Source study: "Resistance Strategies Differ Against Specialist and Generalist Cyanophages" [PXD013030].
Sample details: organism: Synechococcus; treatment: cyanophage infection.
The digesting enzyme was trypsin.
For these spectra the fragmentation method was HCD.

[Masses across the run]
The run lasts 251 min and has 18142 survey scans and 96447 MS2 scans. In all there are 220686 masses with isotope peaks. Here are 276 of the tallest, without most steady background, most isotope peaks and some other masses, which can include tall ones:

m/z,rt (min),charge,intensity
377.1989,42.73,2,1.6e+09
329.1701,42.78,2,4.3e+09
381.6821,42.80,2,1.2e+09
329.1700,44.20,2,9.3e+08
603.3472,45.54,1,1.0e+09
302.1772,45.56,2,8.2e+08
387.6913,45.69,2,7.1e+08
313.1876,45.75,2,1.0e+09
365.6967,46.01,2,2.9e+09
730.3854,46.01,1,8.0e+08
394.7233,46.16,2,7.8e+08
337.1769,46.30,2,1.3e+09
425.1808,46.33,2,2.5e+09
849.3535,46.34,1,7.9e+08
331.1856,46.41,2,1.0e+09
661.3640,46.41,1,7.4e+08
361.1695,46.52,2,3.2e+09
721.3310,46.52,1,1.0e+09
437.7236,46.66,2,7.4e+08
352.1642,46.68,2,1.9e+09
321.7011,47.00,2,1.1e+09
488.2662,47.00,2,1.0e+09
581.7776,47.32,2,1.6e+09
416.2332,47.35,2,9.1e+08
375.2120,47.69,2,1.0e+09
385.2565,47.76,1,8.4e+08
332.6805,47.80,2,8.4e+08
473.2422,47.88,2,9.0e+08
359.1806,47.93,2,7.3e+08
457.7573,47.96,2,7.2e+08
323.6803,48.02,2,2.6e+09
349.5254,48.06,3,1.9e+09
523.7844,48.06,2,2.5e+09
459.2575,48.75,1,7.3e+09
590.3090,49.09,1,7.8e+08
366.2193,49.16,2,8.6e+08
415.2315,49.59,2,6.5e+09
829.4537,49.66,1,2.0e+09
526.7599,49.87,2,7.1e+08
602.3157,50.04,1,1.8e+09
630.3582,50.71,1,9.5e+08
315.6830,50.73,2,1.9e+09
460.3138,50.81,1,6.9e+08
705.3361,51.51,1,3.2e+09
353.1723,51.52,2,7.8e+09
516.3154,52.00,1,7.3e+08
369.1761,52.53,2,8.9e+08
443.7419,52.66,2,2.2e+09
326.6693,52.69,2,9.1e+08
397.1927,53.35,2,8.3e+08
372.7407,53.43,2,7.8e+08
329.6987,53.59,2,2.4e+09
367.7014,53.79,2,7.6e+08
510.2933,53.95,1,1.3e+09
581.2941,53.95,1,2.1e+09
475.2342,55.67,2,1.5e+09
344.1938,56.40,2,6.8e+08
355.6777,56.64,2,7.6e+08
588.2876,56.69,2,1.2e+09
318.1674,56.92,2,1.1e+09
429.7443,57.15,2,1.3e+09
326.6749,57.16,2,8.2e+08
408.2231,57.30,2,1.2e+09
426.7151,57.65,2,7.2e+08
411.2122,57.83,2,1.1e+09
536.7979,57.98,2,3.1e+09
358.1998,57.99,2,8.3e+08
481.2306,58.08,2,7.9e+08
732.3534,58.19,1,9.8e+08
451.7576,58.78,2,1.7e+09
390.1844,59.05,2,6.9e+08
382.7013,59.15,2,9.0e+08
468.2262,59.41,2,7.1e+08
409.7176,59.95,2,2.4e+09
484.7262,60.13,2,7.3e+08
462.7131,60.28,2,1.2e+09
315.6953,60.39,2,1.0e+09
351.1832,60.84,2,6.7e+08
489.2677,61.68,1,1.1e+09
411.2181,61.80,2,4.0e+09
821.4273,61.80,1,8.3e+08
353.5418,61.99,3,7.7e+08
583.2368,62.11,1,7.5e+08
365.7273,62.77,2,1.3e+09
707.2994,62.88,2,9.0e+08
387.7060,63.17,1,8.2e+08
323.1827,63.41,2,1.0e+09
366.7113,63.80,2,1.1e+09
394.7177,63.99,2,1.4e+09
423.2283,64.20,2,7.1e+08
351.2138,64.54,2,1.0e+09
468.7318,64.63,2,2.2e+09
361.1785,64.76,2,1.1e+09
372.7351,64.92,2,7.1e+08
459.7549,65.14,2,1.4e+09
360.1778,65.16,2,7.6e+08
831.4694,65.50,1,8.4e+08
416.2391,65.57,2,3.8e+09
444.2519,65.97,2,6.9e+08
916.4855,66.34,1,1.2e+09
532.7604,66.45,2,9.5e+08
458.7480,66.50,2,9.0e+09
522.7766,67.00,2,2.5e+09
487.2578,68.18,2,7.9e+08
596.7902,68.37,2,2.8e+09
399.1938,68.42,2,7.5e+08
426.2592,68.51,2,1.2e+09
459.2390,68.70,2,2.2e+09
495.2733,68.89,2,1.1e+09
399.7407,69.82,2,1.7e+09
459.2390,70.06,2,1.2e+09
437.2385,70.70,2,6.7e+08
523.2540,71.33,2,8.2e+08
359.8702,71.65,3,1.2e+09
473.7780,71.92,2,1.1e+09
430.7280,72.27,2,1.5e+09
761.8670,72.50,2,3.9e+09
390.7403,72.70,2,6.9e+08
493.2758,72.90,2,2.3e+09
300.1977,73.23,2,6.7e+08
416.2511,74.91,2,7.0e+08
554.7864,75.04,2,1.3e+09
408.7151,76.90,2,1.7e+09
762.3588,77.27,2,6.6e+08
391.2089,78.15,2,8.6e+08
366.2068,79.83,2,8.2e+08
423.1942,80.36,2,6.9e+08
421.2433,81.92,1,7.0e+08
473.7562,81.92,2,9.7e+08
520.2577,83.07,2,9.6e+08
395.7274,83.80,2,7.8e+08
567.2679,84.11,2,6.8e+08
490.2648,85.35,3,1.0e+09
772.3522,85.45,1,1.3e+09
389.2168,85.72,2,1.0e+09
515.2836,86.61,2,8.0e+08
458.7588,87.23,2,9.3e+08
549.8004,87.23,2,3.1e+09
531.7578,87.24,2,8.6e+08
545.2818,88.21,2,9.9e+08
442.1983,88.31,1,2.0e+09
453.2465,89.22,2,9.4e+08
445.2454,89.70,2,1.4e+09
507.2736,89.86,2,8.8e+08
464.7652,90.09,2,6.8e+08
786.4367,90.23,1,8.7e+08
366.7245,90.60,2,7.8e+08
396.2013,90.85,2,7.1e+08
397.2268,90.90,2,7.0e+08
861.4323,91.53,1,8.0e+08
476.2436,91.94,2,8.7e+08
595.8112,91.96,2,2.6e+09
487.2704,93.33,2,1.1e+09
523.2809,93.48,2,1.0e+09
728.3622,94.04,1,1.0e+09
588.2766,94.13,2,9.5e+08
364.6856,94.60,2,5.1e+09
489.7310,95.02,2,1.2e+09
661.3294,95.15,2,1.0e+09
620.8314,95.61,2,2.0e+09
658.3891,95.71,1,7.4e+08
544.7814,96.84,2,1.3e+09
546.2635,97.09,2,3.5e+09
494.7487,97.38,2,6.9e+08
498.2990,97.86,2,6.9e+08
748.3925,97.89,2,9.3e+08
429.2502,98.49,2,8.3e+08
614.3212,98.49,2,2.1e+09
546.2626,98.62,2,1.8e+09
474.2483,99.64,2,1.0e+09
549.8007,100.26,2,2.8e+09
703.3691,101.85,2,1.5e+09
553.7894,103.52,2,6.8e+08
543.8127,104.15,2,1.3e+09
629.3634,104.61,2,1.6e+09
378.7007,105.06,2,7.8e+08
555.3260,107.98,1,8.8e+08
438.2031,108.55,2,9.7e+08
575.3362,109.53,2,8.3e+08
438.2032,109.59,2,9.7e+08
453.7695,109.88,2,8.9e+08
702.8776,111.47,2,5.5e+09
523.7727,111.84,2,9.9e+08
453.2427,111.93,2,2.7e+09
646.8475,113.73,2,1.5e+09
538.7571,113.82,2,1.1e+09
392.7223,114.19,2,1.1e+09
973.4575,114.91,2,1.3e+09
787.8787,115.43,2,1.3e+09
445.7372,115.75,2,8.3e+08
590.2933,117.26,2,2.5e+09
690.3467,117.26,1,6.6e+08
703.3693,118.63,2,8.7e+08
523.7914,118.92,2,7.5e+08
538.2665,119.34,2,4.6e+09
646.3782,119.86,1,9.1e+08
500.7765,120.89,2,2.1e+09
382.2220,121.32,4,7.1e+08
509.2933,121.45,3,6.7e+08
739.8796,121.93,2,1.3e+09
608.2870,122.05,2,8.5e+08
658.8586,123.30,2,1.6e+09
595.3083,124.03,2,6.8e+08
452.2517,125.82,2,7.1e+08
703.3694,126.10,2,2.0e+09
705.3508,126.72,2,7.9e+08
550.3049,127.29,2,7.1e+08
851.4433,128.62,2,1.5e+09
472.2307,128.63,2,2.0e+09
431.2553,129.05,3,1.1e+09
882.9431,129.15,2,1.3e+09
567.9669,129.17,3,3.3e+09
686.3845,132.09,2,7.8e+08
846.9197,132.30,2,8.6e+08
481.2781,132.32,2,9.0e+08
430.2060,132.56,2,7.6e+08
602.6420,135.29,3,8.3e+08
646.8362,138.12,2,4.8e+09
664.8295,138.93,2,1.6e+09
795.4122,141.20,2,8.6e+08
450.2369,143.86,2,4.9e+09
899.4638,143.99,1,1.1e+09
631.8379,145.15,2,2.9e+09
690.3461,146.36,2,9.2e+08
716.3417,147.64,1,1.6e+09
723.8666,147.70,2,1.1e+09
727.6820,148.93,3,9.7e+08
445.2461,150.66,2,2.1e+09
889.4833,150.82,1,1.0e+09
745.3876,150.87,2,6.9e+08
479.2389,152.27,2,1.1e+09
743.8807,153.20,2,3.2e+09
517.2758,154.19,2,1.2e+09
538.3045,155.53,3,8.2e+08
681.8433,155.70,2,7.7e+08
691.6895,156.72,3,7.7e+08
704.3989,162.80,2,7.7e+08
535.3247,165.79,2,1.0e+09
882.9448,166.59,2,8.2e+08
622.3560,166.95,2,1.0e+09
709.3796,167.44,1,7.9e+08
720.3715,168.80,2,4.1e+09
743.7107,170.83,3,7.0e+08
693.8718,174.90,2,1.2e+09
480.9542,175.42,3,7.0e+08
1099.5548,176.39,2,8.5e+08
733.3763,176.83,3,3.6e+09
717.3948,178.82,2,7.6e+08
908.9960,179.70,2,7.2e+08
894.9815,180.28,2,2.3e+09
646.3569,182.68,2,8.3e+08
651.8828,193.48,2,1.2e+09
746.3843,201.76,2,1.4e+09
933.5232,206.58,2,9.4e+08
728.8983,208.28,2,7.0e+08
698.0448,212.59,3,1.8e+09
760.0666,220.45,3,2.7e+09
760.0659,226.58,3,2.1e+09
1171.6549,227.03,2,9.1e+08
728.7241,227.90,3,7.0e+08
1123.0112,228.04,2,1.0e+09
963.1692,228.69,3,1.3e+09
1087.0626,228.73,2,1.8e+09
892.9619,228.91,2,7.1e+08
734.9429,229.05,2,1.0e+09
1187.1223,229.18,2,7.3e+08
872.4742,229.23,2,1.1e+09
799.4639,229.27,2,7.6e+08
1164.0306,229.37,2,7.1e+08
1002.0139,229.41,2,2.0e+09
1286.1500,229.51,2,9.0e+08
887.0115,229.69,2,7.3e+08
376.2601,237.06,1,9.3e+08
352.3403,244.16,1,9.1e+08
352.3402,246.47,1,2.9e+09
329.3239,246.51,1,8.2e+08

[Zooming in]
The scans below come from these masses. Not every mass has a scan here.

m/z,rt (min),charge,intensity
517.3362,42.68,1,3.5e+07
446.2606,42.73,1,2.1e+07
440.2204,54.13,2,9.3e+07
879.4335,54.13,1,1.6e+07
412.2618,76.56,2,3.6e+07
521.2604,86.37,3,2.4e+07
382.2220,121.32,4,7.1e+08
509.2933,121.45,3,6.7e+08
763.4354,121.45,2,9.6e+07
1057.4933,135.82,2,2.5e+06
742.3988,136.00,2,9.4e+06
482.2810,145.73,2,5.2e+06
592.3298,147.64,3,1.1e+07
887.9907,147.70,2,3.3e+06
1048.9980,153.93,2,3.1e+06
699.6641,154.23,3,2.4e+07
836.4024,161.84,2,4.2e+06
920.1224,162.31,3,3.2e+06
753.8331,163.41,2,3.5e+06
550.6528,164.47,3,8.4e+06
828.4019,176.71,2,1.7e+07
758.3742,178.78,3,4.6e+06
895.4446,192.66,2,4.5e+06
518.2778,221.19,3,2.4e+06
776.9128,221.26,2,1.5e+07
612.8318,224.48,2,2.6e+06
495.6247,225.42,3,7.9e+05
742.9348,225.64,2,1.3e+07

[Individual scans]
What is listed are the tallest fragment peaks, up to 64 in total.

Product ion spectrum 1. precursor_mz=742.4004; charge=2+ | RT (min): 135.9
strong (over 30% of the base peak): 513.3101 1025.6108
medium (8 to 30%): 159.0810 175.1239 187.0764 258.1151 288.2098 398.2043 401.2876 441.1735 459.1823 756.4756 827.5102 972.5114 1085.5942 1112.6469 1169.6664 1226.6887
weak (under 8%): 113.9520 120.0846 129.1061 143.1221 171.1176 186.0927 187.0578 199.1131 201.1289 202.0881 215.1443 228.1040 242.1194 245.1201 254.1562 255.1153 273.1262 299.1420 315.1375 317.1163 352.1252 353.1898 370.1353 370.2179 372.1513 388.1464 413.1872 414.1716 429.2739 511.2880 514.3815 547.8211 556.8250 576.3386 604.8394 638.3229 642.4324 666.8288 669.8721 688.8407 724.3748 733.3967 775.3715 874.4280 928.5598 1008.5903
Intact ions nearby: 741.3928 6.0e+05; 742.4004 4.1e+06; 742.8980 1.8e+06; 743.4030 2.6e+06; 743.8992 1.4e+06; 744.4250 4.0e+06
Best candidate: DAAGGSPTANQLILR (0.99)
Explained peaks: 1025.6108 = y9, 513.3101 = y9++, 1226.6887 = y12, 1169.6664 = y11, 1112.6469 = y10, 827.5102 = y7, 756.4756 = y6, 459.1823 = b6, 441.1735 = b6-H2O, 401.2876 = y3, 928.5598 = y8, 547.8211 = y10-H2O++, 372.1513 = b5, 733.3967 = precursor-H2O++, 556.8250 = y10++, 576.3386 = y11-H2O++, 1008.5903 = y9-NH3, 642.4324 = y5, 604.8394 = y12-H2O++

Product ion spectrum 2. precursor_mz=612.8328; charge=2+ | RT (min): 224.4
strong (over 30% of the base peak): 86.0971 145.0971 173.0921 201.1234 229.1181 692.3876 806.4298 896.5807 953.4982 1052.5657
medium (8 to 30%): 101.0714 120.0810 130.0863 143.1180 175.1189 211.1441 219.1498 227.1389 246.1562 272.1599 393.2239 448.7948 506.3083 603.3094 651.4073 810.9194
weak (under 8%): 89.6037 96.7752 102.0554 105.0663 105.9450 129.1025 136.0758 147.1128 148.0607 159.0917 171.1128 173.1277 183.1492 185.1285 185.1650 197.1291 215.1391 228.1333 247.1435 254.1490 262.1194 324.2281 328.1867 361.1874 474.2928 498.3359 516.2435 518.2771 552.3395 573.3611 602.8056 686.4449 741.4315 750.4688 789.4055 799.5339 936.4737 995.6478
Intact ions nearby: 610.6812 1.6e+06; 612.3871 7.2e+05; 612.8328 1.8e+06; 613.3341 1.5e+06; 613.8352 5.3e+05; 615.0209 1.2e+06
Best candidate: TAVFNWLFAR (0.99)
Explained peaks: 173.0921 = b2, 953.4982 = y7, 806.4298 = y6, 145.0971 = a2, 86.0971 = imm. L/I, 1052.5657 = y8, 692.3876 = y5, 120.0810 = imm. F, 506.3083 = y4, 272.1599 = b3, 393.2239 = y3, 175.1189 = y1, 219.1498 = VF-CO internal, 143.1180 = AV-CO internal, 246.1562 = y2, 247.1435 = VF internal, 789.4055 = y6-NH3, 936.4737 = y7-NH3, 361.1874 = VFN internal, 171.1128 = AV internal, 262.1194 = FN internal, 518.2771 = y8-NH3++, 516.2435 = b5-NH3, 159.0917 = imm. W, 254.1490 = b3-H2O

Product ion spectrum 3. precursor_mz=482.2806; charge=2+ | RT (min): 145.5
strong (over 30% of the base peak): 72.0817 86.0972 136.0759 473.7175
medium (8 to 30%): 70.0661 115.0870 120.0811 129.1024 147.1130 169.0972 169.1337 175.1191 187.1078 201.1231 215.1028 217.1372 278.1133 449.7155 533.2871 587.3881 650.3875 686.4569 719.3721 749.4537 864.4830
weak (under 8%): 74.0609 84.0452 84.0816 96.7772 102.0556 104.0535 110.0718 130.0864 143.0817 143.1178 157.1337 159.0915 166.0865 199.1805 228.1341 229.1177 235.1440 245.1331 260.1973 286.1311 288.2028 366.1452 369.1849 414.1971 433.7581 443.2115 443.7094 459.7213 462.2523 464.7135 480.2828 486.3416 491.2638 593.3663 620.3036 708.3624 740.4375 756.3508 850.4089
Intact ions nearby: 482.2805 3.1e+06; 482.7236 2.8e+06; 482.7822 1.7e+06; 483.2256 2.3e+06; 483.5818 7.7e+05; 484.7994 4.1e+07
Best candidate: VDVGLGYIK (0.99)
Explained peaks: 72.0817 = imm. V, 86.0972 = imm. L/I, 136.0759 = imm. Y, 650.3875 = y6, 215.1028 = b2, 187.1078 = a2, 749.4537 = y7, 864.4830 = y8, 147.1130 = y1, 129.1024 = y1-H2O, 480.2828 = y4, 84.0816 = imm. K-NH3, 260.1973 = y2, 228.1341 = GLG internal, 130.0864 = y1-NH3, 593.3663 = y5

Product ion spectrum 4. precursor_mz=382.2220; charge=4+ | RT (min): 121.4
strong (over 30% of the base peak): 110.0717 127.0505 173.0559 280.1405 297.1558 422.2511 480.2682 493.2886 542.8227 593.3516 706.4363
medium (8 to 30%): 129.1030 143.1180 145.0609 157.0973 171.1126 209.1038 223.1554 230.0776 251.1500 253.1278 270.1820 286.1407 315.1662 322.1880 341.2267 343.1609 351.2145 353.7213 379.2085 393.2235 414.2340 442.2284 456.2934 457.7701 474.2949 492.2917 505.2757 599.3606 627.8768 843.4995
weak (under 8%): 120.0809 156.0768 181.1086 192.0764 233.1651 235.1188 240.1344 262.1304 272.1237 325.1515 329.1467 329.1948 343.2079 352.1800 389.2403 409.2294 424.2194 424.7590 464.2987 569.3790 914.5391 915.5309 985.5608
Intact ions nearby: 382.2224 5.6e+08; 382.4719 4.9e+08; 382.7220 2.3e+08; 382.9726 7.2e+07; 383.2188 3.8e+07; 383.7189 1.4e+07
Best candidate: VGDGLVAAHIIARPH (0.99)
Explained peaks: 593.3516 = y5, 706.4363 = y6, 542.8227 = y10++, 493.2886 = y9++, 422.2511 = y7++, 110.0717 = imm. H, 480.2682 = y4, 280.1405 = AAH internal, 173.0559 = GD internal, 209.1038 = AH internal, 457.7701 = y8++, 143.1180 = GL-CO internal, 230.0776 = GDG internal, 627.8768 = y12++, 145.0609 = GD-CO internal, 379.2085 = VAAH internal, 414.2340 = a5, 223.1554 = HI-CO internal, 171.1126 = GL internal, 157.0973 = b2, 843.4995 = y7, 393.2235 = AAHI internal, 253.1278 = y2, 251.1500 = HI internal, 343.1609 = GDGL internal, 599.3606 = y11++, 353.7213 = y6++, 270.1820 = GLV internal, 129.1030 = a2, 442.2284 = b5, 286.1407 = DGL internal, 322.1880 = AHI internal, 914.5391 = y8, 329.1467 = b4, 156.0768 = y1, 272.1237 = b3, 409.2294 = y3, 181.1086 = AH-CO internal, 329.1948 = y9+++, 985.5608 = y9, 235.1188 = y2-H2O, 424.2194 = b5-H2O

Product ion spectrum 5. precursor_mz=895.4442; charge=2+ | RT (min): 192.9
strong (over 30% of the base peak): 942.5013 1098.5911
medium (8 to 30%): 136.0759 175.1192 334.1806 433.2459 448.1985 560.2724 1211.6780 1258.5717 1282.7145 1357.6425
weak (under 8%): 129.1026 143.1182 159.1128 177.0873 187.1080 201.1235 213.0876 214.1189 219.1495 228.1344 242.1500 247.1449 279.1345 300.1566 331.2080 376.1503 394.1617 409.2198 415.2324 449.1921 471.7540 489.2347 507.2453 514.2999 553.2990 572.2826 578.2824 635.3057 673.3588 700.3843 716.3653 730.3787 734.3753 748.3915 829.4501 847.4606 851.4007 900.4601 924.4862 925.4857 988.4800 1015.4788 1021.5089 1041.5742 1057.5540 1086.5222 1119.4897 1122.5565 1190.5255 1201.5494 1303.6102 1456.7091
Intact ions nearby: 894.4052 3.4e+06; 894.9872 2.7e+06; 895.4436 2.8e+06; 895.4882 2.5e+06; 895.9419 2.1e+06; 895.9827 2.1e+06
Best candidate: SVFVVGDADQSIYSFR (0.99)
Explained peaks: 1258.5717 = y11, 334.1806 = b3, 1357.6425 = y12, 136.0759 = imm. Y, 175.1192 = y1, 433.2459 = b4, 187.1080 = b2, 572.2826 = y4, 1086.5222 = y9, 514.2999 = b5-H2O, 900.4601 = y7, 1015.4788 = y8, 1201.5494 = y10, 159.1128 = a2, 409.2198 = y3, 415.2324 = b4-H2O, 1456.7091 = y13
Probable second peptide in the scan: ETYLALGVPGASVAEGVR/2 at m/z 894.98, with 331.2080 = y3, 394.1617 = b3, 507.2453 = b4, 578.2824 = b5, 748.3915 = b7, 847.4606 = b8, 942.5013 = y10, 1041.5742 = y11, 1098.5911 = y12, 1211.6780 = y13, 1282.7145 = y14

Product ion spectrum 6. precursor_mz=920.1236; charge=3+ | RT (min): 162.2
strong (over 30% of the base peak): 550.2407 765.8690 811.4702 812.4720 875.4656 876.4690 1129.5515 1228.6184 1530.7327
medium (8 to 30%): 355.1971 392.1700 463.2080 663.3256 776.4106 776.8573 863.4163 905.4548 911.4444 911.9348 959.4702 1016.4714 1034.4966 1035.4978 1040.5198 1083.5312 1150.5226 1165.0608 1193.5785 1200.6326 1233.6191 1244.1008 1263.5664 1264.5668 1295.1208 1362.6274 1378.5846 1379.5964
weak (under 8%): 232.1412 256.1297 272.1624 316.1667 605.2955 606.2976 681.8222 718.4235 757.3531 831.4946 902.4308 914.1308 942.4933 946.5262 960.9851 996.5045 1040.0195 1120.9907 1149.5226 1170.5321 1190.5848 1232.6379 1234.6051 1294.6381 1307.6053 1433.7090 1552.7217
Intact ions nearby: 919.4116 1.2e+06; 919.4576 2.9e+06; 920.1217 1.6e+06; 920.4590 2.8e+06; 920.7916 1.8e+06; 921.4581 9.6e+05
Best candidate: GLTTGYESAVAIPSAGDAEDLTKENVK + a sodium ion in place of a proton (+21.982 Da) (site open) (0.40)
Explained peaks: 1193.5785 = y23++, 1083.5312 = y21++, 863.4163 = y25+++, 1244.1008 = y24++, 1165.0608 = y22++, 355.1971 = b4-H2O, 1294.6381 = y25++, 914.1308 = precursor-H2O+++, 718.4235 = y6, 831.4946 = y7, 272.1624 = b3, 946.5262 = y8

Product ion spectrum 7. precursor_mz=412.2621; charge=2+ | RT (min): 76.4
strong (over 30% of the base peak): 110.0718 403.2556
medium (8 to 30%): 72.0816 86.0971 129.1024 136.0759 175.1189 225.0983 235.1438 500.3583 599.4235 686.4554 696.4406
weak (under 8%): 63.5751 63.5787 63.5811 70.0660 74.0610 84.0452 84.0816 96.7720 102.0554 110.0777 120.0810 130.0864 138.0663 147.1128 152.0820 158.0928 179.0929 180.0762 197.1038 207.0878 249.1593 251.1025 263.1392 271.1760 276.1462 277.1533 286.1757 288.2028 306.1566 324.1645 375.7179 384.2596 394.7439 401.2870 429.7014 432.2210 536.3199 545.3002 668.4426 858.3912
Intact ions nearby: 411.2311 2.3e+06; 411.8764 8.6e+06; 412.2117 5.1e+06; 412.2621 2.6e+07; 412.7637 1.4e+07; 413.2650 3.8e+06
Best candidate: HSVVLIR (0.50) or HSVVLLR (0.50)
Explained peaks (first sequence): 110.0718 = imm. H, 403.2556 = precursor-H2O++, 86.0971 = imm. L/I, 686.4554 = y6, 72.0816 = imm. V, 225.0983 = b2, 599.4235 = y5, 175.1189 = y1, 500.3583 = y4, 197.1038 = a2, 271.1760 = y2-NH3, 158.0928 = y1-NH3, 286.1757 = SVV internal, 401.2870 = y3, 536.3199 = b5, 384.2596 = y3-NH3, 324.1645 = b3, 207.0878 = b2-H2O, 668.4426 = y6-H2O, 288.2028 = y2, 306.1566 = b3-H2O

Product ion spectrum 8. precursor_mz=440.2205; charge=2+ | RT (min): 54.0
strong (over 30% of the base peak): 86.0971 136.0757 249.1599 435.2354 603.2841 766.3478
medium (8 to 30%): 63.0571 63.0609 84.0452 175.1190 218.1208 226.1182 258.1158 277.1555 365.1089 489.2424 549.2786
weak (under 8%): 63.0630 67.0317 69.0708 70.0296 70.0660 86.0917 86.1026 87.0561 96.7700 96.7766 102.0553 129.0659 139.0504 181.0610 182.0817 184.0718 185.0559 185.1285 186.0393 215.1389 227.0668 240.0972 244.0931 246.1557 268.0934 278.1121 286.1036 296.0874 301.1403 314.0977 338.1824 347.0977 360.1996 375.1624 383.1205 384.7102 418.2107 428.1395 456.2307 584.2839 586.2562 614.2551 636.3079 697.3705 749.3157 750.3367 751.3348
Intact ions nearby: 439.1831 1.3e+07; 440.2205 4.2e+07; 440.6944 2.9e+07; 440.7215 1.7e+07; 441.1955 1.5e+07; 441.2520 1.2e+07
Best candidate: IYNENAR (0.99)
Explained peaks: 86.0971 = imm. L/I, 603.2841 = y5, 136.0757 = imm. Y, 249.1599 = a2, 766.3478 = y6, 175.1190 = y1, 489.2424 = y4, 84.0452 = imm. E-H2O, 277.1555 = b2, 102.0553 = imm. E, 360.1996 = y3, 586.2562 = y5-NH3, 87.0561 = imm. N, 749.3157 = y6-NH3, 244.0931 = NE internal, 246.1557 = y2, 375.1624 = y6-NH3++, 278.1121 = YN internal

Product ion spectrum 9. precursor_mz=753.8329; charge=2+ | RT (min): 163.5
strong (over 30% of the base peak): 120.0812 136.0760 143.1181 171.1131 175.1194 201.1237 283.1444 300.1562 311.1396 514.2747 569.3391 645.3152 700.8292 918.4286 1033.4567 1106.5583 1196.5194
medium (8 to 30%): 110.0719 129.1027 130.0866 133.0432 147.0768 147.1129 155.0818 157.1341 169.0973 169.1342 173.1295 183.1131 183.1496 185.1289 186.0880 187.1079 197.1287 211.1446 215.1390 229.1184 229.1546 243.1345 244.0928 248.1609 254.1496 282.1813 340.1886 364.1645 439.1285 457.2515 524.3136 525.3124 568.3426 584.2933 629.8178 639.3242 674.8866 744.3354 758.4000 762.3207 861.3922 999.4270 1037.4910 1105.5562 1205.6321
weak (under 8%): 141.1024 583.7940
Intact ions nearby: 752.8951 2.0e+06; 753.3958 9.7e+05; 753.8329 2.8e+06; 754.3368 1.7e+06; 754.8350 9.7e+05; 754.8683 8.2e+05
Best candidate: FYYDC(+57.02)LMGPNAR (0.99)
Explained peaks: 136.0760 = imm. Y, 283.1444 = a2, 120.0812 = imm. F, 514.2747 = y5, 1196.5194 = y10, 645.3152 = y6, 1033.4567 = y9, 311.1396 = b2, 175.1194 = y1, 918.4286 = y8, 758.4000 = y7, 457.2515 = y4, 186.0880 = NA internal, 133.0432 = imm. C(cam), 439.1285 = YDC(+57.02) internal, 155.0818 = GP internal

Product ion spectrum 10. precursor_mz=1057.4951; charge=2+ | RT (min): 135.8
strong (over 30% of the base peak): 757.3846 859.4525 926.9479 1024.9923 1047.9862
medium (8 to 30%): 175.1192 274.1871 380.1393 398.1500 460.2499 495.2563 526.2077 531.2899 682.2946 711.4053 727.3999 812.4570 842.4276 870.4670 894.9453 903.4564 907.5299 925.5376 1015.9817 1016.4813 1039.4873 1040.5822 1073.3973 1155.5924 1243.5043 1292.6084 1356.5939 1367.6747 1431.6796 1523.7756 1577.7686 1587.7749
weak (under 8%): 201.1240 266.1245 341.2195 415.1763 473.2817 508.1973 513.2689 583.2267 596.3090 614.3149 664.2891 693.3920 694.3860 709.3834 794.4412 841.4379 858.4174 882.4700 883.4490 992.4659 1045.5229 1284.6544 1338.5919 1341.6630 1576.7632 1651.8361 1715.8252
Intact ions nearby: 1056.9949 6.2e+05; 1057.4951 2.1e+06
Best candidate: EMHQGVM(+15.99)EDGLLPEAGEVR at M+1 (0.99)
Explained peaks: 757.3846 = y7, 1047.9862 = precursor-H2O++, 1024.9923 = precursor-CH4SO++, 926.9479 = y17++, 1040.5822 = y10, 1587.7749 = y15, 398.1500 = b3, 526.2077 = b4, 1356.5939 = b12, 870.4670 = y8, 682.2946 = b6, 1431.6796 = y13, 175.1192 = y1, 531.2899 = y5, 1523.7756 = y15-CH4SO, 274.1871 = y2, 1367.6747 = y13-CH4SO, 894.9453 = y17-CH4SO++, 1073.3973 = b9, 1155.5924 = y11, 1243.5043 = b11, 460.2499 = y4, 380.1393 = b3-H2O, 1284.6544 = y12, 266.1245 = HQ internal, 583.2267 = b5, 508.1973 = b4-H2O, 1715.8252 = y16, 858.4174 = y16++, 1338.5919 = b12-H2O, 664.2891 = b6-H2O, 1651.8361 = y16-CH4SO, 992.4659 = y18++

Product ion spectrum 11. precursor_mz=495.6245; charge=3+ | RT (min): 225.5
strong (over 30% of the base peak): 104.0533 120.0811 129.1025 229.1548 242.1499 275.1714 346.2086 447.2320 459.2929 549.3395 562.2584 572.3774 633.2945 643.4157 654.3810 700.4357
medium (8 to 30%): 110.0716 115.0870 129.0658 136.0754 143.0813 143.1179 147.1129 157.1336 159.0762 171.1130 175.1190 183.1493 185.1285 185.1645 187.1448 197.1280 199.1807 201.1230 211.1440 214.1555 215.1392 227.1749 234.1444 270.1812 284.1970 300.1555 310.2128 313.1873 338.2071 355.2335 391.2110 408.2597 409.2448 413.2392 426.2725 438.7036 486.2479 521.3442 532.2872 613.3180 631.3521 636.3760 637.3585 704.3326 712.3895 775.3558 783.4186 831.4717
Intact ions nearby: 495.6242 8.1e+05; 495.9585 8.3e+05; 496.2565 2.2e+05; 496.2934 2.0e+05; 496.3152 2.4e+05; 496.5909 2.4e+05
Best candidate: QLIALDMGALIAGAK (0.99)
Explained peaks: 700.4357 = y8, 346.2086 = y4, 459.2929 = y5, 572.3774 = y6, 104.0533 = imm. M, 242.1499 = b2, 129.1025 = y1-H2O, 275.1714 = y3, 654.3810 = b6, 643.4157 = y7, 147.1129 = y1, 157.1336 = IA-CO internal, 185.1285 = IA internal, 199.1807 = LI-CO internal, 636.3760 = b6-H2O, 201.1230 = y2-NH3, 426.2725 = b4, 355.2335 = b3, 409.2448 = b4-NH3, 521.3442 = b5-H2O, 413.2392 = IALD internal, 214.1555 = a2, 338.2071 = b3-NH3, 831.4717 = y9, 313.1873 = IAGA internal, 300.1555 = ALD internal, 227.1749 = LI internal, 637.3585 = b6-NH3, 129.0658 = GA internal, 408.2597 = b4-H2O

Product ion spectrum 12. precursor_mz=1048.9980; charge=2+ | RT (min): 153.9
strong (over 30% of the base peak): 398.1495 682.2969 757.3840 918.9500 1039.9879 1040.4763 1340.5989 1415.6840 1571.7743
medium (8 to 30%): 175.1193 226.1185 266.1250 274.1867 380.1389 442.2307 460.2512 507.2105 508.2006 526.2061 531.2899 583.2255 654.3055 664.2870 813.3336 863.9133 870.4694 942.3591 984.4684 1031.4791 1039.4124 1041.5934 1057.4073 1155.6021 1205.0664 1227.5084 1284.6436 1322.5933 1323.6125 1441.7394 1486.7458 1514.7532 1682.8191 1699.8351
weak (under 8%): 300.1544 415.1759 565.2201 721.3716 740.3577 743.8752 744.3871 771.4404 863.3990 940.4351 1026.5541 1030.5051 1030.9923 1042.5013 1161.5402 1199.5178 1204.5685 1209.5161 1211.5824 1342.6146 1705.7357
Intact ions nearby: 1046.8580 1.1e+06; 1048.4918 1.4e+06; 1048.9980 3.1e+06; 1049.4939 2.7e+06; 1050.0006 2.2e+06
Best candidate: EMHQGVMEDGLLPEAGEVR (0.99)
Explained peaks: 757.3840 = y7, 1039.9879 = precursor-H2O++, 1040.4763 = precursor-NH3++, 918.9500 = y17++, 1415.6840 = y13, 1571.7743 = y15, 398.1495 = b3, 1340.5989 = b12, 682.2969 = b6, 526.2061 = b4, 1155.6021 = y11, 870.4694 = y8, 1699.8351 = y16, 1284.6436 = y12, 531.2899 = y5, 508.2006 = b4-H2O, 1227.5084 = b11, 1057.4073 = b9, 175.1193 = y1, 583.2255 = b5, 1322.5933 = b12-H2O, 1682.8191 = y16-NH3, 274.1867 = y2, 380.1389 = b3-H2O, 813.3336 = b7, 1514.7532 = y14, 266.1250 = HQ internal, 664.2870 = b6-H2O, 984.4684 = y18++, 460.2512 = y4, 654.3055 = a6, 1199.5178 = a11, 565.2201 = b5-H2O, 740.3577 = y7-NH3

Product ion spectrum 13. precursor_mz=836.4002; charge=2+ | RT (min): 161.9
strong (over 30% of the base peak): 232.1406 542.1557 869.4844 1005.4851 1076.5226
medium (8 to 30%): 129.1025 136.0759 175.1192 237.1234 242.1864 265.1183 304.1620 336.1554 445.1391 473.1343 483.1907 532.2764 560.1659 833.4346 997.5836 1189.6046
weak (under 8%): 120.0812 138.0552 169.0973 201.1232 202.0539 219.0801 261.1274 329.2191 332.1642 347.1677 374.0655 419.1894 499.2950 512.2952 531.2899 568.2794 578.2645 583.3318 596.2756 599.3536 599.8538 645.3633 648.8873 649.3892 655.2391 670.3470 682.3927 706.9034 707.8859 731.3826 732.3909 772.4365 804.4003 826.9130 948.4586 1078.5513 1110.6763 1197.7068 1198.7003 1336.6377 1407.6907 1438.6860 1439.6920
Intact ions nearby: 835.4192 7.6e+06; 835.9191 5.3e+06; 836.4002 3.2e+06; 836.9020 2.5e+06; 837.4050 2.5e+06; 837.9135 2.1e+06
Best candidate: TYAM(+15.99)LAGDTSILDER (0.99)
Explained peaks: 1005.4851 = y9, 1076.5226 = y10, 1189.6046 = y11, 304.1620 = y2, 237.1234 = a2, 336.1554 = b3, 136.0759 = imm. Y, 833.4346 = y7, 532.2764 = y4, 483.1907 = b4, 175.1192 = y1, 265.1183 = b2, 332.1642 = AM(+15.99)L internal, 948.4586 = y8, 804.4003 = precursor-CH4SO++, 419.1894 = y3, 732.3909 = y6, 568.2794 = a5, 596.2756 = b5, 1336.6377 = y12, 1407.6907 = y13, 578.2645 = b5-H2O, 645.3633 = y5

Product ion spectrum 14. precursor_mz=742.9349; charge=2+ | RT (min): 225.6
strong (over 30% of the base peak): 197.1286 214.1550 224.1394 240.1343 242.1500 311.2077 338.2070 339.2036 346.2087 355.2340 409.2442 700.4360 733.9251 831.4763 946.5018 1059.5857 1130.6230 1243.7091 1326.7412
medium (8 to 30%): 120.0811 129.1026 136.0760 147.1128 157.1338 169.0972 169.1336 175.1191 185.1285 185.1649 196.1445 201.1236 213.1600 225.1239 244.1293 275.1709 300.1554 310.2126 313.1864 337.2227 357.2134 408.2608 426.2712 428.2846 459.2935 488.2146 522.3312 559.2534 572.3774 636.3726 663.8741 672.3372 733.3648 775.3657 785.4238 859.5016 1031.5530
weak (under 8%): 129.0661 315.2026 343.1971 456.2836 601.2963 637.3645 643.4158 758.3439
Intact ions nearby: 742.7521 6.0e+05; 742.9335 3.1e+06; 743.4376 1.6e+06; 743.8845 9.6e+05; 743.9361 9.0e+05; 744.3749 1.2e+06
The same neutral mass as scan 11, at another charge and at about the same time. Shared peaks include that scan's y1, y3, y4, y5, y6, y7, y8 and y9.
Best candidate: QLIALDMGALIAGAK (0.99)
Explained peaks: 946.5018 = y10, 1130.6230 = y12, 214.1550 = a2, 242.1500 = b2, 733.9251 = precursor-H2O++, 338.2070 = b3-NH3, 1059.5857 = y11, 355.2340 = b3, 1243.7091 = y13, 700.4360 = y8, 831.4763 = y9, 409.2442 = b4-NH3, 346.2087 = y4, 224.1394 = b2-H2O, 337.2227 = b3-H2O, 426.2712 = b4, 459.2935 = y5, 275.1709 = y3, 408.2608 = b4-H2O, 185.1285 = IA internal, 300.1554 = ALD internal, 225.1239 = b2-NH3, 313.1864 = IAGA internal, 572.3774 = y6, 157.1338 = IA-CO internal, 785.4238 = b7, 129.1026 = y1-H2O, 147.1128 = y1, 636.3726 = b6-H2O, 522.3312 = b5-NH3, 201.1236 = y2-NH3, 643.4158 = y7, 129.0661 = GA internal

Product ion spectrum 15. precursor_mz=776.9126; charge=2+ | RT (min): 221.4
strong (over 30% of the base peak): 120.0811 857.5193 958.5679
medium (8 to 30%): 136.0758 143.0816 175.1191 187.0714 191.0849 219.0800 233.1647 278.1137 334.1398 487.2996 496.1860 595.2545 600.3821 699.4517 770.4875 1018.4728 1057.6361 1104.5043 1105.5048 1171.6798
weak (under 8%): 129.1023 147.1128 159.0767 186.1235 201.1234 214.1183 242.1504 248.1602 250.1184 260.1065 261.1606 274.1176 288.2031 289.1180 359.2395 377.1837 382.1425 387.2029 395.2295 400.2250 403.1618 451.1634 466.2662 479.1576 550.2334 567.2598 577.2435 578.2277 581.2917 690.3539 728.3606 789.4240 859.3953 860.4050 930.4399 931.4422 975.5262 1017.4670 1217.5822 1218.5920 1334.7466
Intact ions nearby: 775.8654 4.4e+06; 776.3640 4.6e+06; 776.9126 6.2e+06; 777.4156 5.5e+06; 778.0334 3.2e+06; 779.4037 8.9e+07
Best candidate: SMYNVTSAVIQALR (0.99)
Explained peaks: 958.5679 = y9, 857.5193 = y8, 136.0758 = imm. Y, 278.1137 = YN internal, 1171.6798 = y11, 219.0800 = b2, 770.4875 = y7, 1057.6361 = y10, 600.3821 = y5, 699.4517 = y6, 191.0849 = a2, 595.2545 = b5, 496.1860 = b4, 487.2996 = y4, 175.1191 = y1, 382.1425 = b3, 1334.7466 = y12, 359.2395 = y3, 578.2277 = b5-NH3, 377.1837 = YNV internal, 159.0767 = SA internal, 201.1234 = VT internal, 288.2031 = y2, 186.1235 = NV-CO internal, 567.2598 = a5, 250.1184 = YN-CO internal, 479.1576 = b4-NH3, 214.1183 = NV internal, 577.2435 = b5-H2O, 242.1504 = IQ internal

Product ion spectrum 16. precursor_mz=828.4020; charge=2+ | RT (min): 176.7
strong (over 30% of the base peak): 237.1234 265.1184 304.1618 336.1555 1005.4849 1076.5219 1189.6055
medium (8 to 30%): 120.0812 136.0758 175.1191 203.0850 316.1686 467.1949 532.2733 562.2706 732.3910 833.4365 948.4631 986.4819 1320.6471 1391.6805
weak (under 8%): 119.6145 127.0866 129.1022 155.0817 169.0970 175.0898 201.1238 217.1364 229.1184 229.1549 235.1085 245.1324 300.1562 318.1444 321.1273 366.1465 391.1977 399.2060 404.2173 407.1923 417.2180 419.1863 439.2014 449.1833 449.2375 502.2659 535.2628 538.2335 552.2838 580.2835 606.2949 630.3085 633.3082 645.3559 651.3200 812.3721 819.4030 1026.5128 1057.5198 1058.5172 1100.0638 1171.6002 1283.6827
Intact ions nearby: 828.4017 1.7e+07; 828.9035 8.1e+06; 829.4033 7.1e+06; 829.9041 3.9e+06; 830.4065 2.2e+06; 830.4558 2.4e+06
Compared with scan 13, this peptide measures about 16.00 Da lighter. Shared peaks include scan 13's y4, y5, y6, y7, y8, y9, y10 and y11. Shifted by that mass: scan 13's b4 to 467.1949, b5 to 580.2835, y12 to 1320.6471, y13 to 1391.6805.
Best candidate: TYAMLAGDTSILDER (0.99)
Explained peaks: 1076.5219 = y10, 1005.4849 = y9, 336.1555 = b3, 237.1234 = a2, 1189.6055 = y11, 265.1184 = b2, 304.1618 = y2, 833.4365 = y7, 1320.6471 = y12, 1391.6805 = y13, 467.1949 = b4, 948.4631 = y8, 175.1191 = y1, 203.0850 = AM internal, 136.0758 = imm. Y, 732.3910 = y6, 562.2706 = b5-H2O, 532.2733 = y4, 316.1686 = AML internal, 419.1863 = y3, 633.3082 = b6-H2O, 580.2835 = b5, 318.1444 = b3-H2O, 1058.5172 = y10-H2O, 439.2014 = a4, 366.1465 = YAM internal, 201.1238 = SI internal, 235.1085 = YA internal, 217.1364 = ML-CO internal, 645.3559 = y5, 449.1833 = b4-H2O, 819.4030 = precursor-H2O++, 245.1324 = ML internal, 552.2838 = a5, 175.0898 = AM-CO internal, 651.3200 = b6, 417.2180 = y7++, 1171.6002 = y11-H2O, 229.1184 = LD internal

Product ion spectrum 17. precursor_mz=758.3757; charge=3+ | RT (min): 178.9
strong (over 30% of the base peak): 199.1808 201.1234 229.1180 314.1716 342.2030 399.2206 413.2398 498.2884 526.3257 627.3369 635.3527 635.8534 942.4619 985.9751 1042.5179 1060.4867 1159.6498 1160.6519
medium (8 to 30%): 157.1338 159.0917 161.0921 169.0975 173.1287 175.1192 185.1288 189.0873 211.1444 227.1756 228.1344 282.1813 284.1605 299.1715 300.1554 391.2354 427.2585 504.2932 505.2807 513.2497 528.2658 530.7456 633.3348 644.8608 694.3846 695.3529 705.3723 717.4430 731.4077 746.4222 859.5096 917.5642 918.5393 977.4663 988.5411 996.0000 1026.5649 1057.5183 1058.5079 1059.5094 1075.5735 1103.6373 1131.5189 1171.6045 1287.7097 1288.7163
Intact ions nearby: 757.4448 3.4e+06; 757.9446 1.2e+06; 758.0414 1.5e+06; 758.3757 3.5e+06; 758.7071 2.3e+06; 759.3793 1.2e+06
Best candidate: unidentified

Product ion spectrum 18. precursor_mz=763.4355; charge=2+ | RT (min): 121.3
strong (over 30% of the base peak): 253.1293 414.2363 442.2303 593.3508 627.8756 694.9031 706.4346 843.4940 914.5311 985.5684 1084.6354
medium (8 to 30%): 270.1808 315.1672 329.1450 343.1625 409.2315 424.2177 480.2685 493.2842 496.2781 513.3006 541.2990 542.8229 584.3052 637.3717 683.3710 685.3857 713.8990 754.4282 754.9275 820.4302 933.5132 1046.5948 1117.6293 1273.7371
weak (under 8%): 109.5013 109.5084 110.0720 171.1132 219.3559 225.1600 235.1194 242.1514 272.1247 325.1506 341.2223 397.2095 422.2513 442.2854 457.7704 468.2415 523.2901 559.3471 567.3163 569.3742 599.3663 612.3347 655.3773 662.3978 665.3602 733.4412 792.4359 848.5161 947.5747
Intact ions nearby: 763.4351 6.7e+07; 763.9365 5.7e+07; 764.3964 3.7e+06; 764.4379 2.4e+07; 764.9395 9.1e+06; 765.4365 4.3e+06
Same neutral mass as scan 4, at another charge and at about the same time. The peaks in common include scan 4's y7++, y8, y8++, y9, y9++, y10++, y11++ and y12++.
Best candidate: VGDGLVAAHIIARPH (0.99)
Explained peaks: 985.5684 = y9, 843.4940 = y7, 914.5311 = y8, 593.3508 = y5, 706.4346 = y6, 627.8756 = y12++, 1084.6354 = y10, 442.2303 = b5, 414.2363 = a5, 253.1293 = y2, 480.2685 = y4, 820.4302 = b9, 542.8229 = y10++, 343.1625 = GDGL internal, 933.5132 = b10, 713.8990 = y14++, 754.9275 = precursor-H2O++ M+1, 1273.7371 = b13, 493.2842 = y9++, 754.4282 = precursor-H2O++, 409.2315 = y3, 637.3717 = b13++, 685.3857 = y13++, 329.1450 = b4, 1046.5948 = b11, 270.1808 = GLV internal, 1117.6293 = b12, 541.2990 = b6, 513.3006 = a6, 683.3710 = b8, 424.2177 = b5-H2O, 422.2513 = y7++, 612.3347 = b7, 110.0720 = imm. H, 792.4359 = a9, 235.1194 = y2-H2O, 272.1247 = b3, 665.3602 = b8-H2O, 457.7704 = y8++, 655.3773 = a8, 171.1132 = GL internal, 523.2901 = b6-H2O, 599.3663 = y11++, 242.1514 = VAA internal

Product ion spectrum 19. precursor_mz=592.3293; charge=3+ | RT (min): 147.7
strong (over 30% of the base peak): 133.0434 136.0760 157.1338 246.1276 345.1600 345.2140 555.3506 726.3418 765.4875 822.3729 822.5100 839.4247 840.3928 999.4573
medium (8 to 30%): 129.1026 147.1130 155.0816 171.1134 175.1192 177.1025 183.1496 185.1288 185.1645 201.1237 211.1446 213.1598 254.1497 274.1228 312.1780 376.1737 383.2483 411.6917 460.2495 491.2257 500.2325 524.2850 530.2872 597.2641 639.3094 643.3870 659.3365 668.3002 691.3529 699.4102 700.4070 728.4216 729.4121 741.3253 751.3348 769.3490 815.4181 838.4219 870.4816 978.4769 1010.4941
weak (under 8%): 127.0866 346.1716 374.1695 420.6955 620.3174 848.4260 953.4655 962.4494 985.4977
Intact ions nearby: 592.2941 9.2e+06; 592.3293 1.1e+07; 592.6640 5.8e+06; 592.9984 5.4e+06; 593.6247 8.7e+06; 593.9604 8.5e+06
Best candidate: TADHTAATAIGPIPLPTK (0.99)
Explained peaks: 555.3506 = y5, 345.2140 = y3, 840.3928 = b9, 822.5100 = y8, 765.4875 = y7, 822.3729 = b9-H2O, 155.0816 = b2-H2O, 751.3348 = b8-H2O, 769.3490 = b8, 668.3002 = b7, 129.1026 = y1-H2O, 376.1737 = b8-H2O++, 147.1130 = y1, 597.2641 = b6, 1010.4941 = b11, 411.6917 = b9-H2O++, 383.2483 = y7++, 953.4655 = b10, 420.6955 = b9++

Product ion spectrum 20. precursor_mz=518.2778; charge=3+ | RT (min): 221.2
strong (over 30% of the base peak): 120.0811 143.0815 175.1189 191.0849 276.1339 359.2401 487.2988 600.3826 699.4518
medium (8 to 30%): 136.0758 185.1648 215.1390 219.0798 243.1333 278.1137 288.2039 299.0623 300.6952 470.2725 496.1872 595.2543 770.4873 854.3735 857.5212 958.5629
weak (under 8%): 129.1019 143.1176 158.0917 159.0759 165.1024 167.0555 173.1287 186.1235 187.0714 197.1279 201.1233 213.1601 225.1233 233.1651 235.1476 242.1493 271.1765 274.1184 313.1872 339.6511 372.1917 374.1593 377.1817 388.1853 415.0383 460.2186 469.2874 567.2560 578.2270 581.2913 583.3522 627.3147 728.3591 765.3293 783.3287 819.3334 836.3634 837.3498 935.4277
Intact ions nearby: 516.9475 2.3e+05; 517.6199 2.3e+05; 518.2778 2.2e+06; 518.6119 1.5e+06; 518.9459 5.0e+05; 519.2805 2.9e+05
The same neutral mass as scan 15, at another charge and at about the same time. Recurring here: that scan's y2, y3, y4, y5, y6, y7, y8 and y9.
Best candidate: SMYNVTSAVIQALR (0.99)
Explained peaks: 600.3826 = y5, 487.2988 = y4, 359.2401 = y3, 191.0849 = a2, 699.4518 = y6, 175.1189 = y1, 857.5212 = y8, 136.0758 = imm. Y, 278.1137 = YN internal, 770.4873 = y7, 219.0798 = b2, 595.2543 = b5, 958.5629 = y9, 300.6952 = y5++, 470.2725 = y4-NH3, 288.2039 = y2, 185.1648 = VI-CO internal, 854.3735 = b8, 496.1872 = b4, 377.1817 = YNV internal, 836.3634 = b8-H2O, 201.1233 = VT internal, 469.2874 = y4-H2O, 242.1493 = IQ internal, 837.3498 = b8-NH3, 578.2270 = b5-NH3, 583.3522 = y5-NH3, 765.3293 = b7-H2O, 271.1765 = y2-NH3, 159.0759 = SA internal, 213.1601 = VI internal, 158.0917 = y1-NH3, 173.1287 = VT-CO internal, 567.2560 = a5, 313.1872 = IQA internal, 935.4277 = b9-H2O, 783.3287 = b7

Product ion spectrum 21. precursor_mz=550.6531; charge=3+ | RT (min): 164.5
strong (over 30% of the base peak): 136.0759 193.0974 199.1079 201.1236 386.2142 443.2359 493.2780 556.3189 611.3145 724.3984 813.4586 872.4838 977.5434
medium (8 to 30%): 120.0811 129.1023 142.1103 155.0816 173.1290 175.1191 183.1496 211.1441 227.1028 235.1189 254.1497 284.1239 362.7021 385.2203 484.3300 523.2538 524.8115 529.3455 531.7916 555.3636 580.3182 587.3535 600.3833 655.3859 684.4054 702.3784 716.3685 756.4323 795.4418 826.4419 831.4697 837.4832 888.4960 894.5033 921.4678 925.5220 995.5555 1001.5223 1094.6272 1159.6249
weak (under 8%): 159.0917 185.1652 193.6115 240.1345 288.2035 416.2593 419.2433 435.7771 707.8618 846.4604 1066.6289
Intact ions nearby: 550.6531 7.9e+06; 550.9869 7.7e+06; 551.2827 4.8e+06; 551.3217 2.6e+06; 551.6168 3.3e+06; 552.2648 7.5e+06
Best candidate: RIDPELIGTVIGPGGR (0.99)
Explained peaks: 556.3189 = y6, 443.2359 = y5, 724.3984 = b6, 611.3145 = b5, 386.2142 = y4, 977.5434 = b9-H2O, 813.4586 = y9, 199.1079 = PE-CO internal, 201.1236 = TV internal, 385.2203 = b3, 175.1191 = y1, 837.4832 = b7, 227.1028 = PE internal, 995.5555 = b9, 795.4418 = y9-H2O, 894.5033 = b8, 155.0816 = GP internal, 655.3859 = y7, 1094.6272 = b10, 173.1290 = TV-CO internal, 756.4323 = y8, 362.7021 = b6++, 419.2433 = b7++, 193.6115 = y4++, 1066.6289 = a10

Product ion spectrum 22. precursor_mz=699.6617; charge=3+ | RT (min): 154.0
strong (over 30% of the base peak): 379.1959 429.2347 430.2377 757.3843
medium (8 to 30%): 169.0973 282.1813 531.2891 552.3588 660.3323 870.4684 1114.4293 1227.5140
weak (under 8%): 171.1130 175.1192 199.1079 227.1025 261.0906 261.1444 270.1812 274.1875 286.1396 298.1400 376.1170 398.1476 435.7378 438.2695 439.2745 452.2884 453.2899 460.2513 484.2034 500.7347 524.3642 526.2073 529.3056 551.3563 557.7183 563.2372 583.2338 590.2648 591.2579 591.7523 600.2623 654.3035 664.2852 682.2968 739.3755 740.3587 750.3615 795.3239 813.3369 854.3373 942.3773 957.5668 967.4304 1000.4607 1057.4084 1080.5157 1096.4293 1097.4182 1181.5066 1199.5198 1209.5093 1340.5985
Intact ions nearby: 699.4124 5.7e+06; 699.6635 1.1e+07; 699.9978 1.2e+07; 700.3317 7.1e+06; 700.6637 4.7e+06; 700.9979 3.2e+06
The same neutral mass as scan 12, in a different charge state and at about the same time. The peaks in common include scan 12's b11, b12, y1, y2, y4, y5, y7 and y8.
Best candidate: EMHQGVMEDGLLPEAGEVR (0.99)
Explained peaks: 757.3843 = y7, 379.1959 = y7++, 1227.5140 = b11, 531.2891 = y5, 1114.4293 = b10, 660.3323 = y6, 870.4684 = y8, 274.1875 = y2, 682.2968 = b6, 227.1025 = PE internal, 1340.5985 = b12, 460.2513 = y4, 199.1079 = PE-CO internal, 1199.5198 = a11, 813.3369 = b7, 1209.5093 = b11-H2O, 435.7378 = y8++, 664.2852 = b6-H2O, 175.1192 = y1, 1096.4293 = b10-H2O, 557.7183 = b10++, 942.3773 = b8, 171.1130 = GL internal, 740.3587 = y7-NH3, 526.2073 = b4, 261.0906 = b2, 1057.4084 = b9, 484.2034 = PEAGE internal, 795.3239 = b7-H2O, 654.3035 = a6, 298.1400 = PEA internal, 398.1476 = b3, 583.2338 = b5, 286.1396 = DGL internal, 739.3755 = y7-H2O, 376.1170 = MED internal

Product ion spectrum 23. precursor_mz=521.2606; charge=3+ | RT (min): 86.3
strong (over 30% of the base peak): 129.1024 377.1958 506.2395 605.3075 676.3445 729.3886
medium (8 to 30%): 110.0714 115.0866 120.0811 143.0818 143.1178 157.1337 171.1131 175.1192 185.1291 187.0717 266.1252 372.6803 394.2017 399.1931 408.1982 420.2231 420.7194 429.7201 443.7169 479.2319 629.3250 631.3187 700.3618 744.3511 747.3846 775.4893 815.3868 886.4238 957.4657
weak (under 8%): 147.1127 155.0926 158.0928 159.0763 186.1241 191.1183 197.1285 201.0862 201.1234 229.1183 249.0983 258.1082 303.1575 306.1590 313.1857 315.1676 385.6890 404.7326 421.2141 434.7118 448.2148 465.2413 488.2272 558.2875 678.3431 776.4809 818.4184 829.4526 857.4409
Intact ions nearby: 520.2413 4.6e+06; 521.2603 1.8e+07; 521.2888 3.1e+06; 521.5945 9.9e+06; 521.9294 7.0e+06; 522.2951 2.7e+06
Best candidate: unidentified

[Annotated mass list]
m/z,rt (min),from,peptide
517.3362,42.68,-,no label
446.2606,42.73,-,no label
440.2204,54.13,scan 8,IYNENAR
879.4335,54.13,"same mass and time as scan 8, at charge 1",IYNENAR
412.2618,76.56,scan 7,HSVVLIR (I or L uncertain)
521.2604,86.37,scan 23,no label
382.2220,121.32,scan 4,VGDGLVAAHIIARPH
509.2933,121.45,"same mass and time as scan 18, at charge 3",VGDGLVAAHIIARPH
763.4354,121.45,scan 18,VGDGLVAAHIIARPH
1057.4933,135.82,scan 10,EMHQGVM(+15.99)EDGLLPEAGEVR at M+1
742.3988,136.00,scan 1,DAAGGSPTANQLILR
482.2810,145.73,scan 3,VDVGLGYIK
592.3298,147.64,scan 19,TADHTAATAIGPIPLPTK
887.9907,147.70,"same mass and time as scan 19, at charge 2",TADHTAATAIGPIPLPTK
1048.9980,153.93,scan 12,EMHQGVMEDGLLPEAGEVR
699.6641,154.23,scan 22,EMHQGVMEDGLLPEAGEVR
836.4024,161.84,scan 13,TYAM(+15.99)LAGDTSILDER
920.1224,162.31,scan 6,"GLTTGYESAVAIPSAGDAEDLTKENVK plus a sodium ion in place of a proton (+21.982 Da), site not determined (only a guess)"
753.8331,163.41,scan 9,FYYDC(+57.02)LMGPNAR
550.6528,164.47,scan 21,RIDPELIGTVIGPGGR
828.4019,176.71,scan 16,TYAMLAGDTSILDER
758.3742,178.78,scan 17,no label
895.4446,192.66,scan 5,SVFVVGDADQSIYSFR
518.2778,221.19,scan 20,SMYNVTSAVIQALR
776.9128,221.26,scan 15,SMYNVTSAVIQALR
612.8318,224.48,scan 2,TAVFNWLFAR
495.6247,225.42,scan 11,QLIALDMGALIAGAK
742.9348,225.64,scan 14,QLIALDMGALIAGAK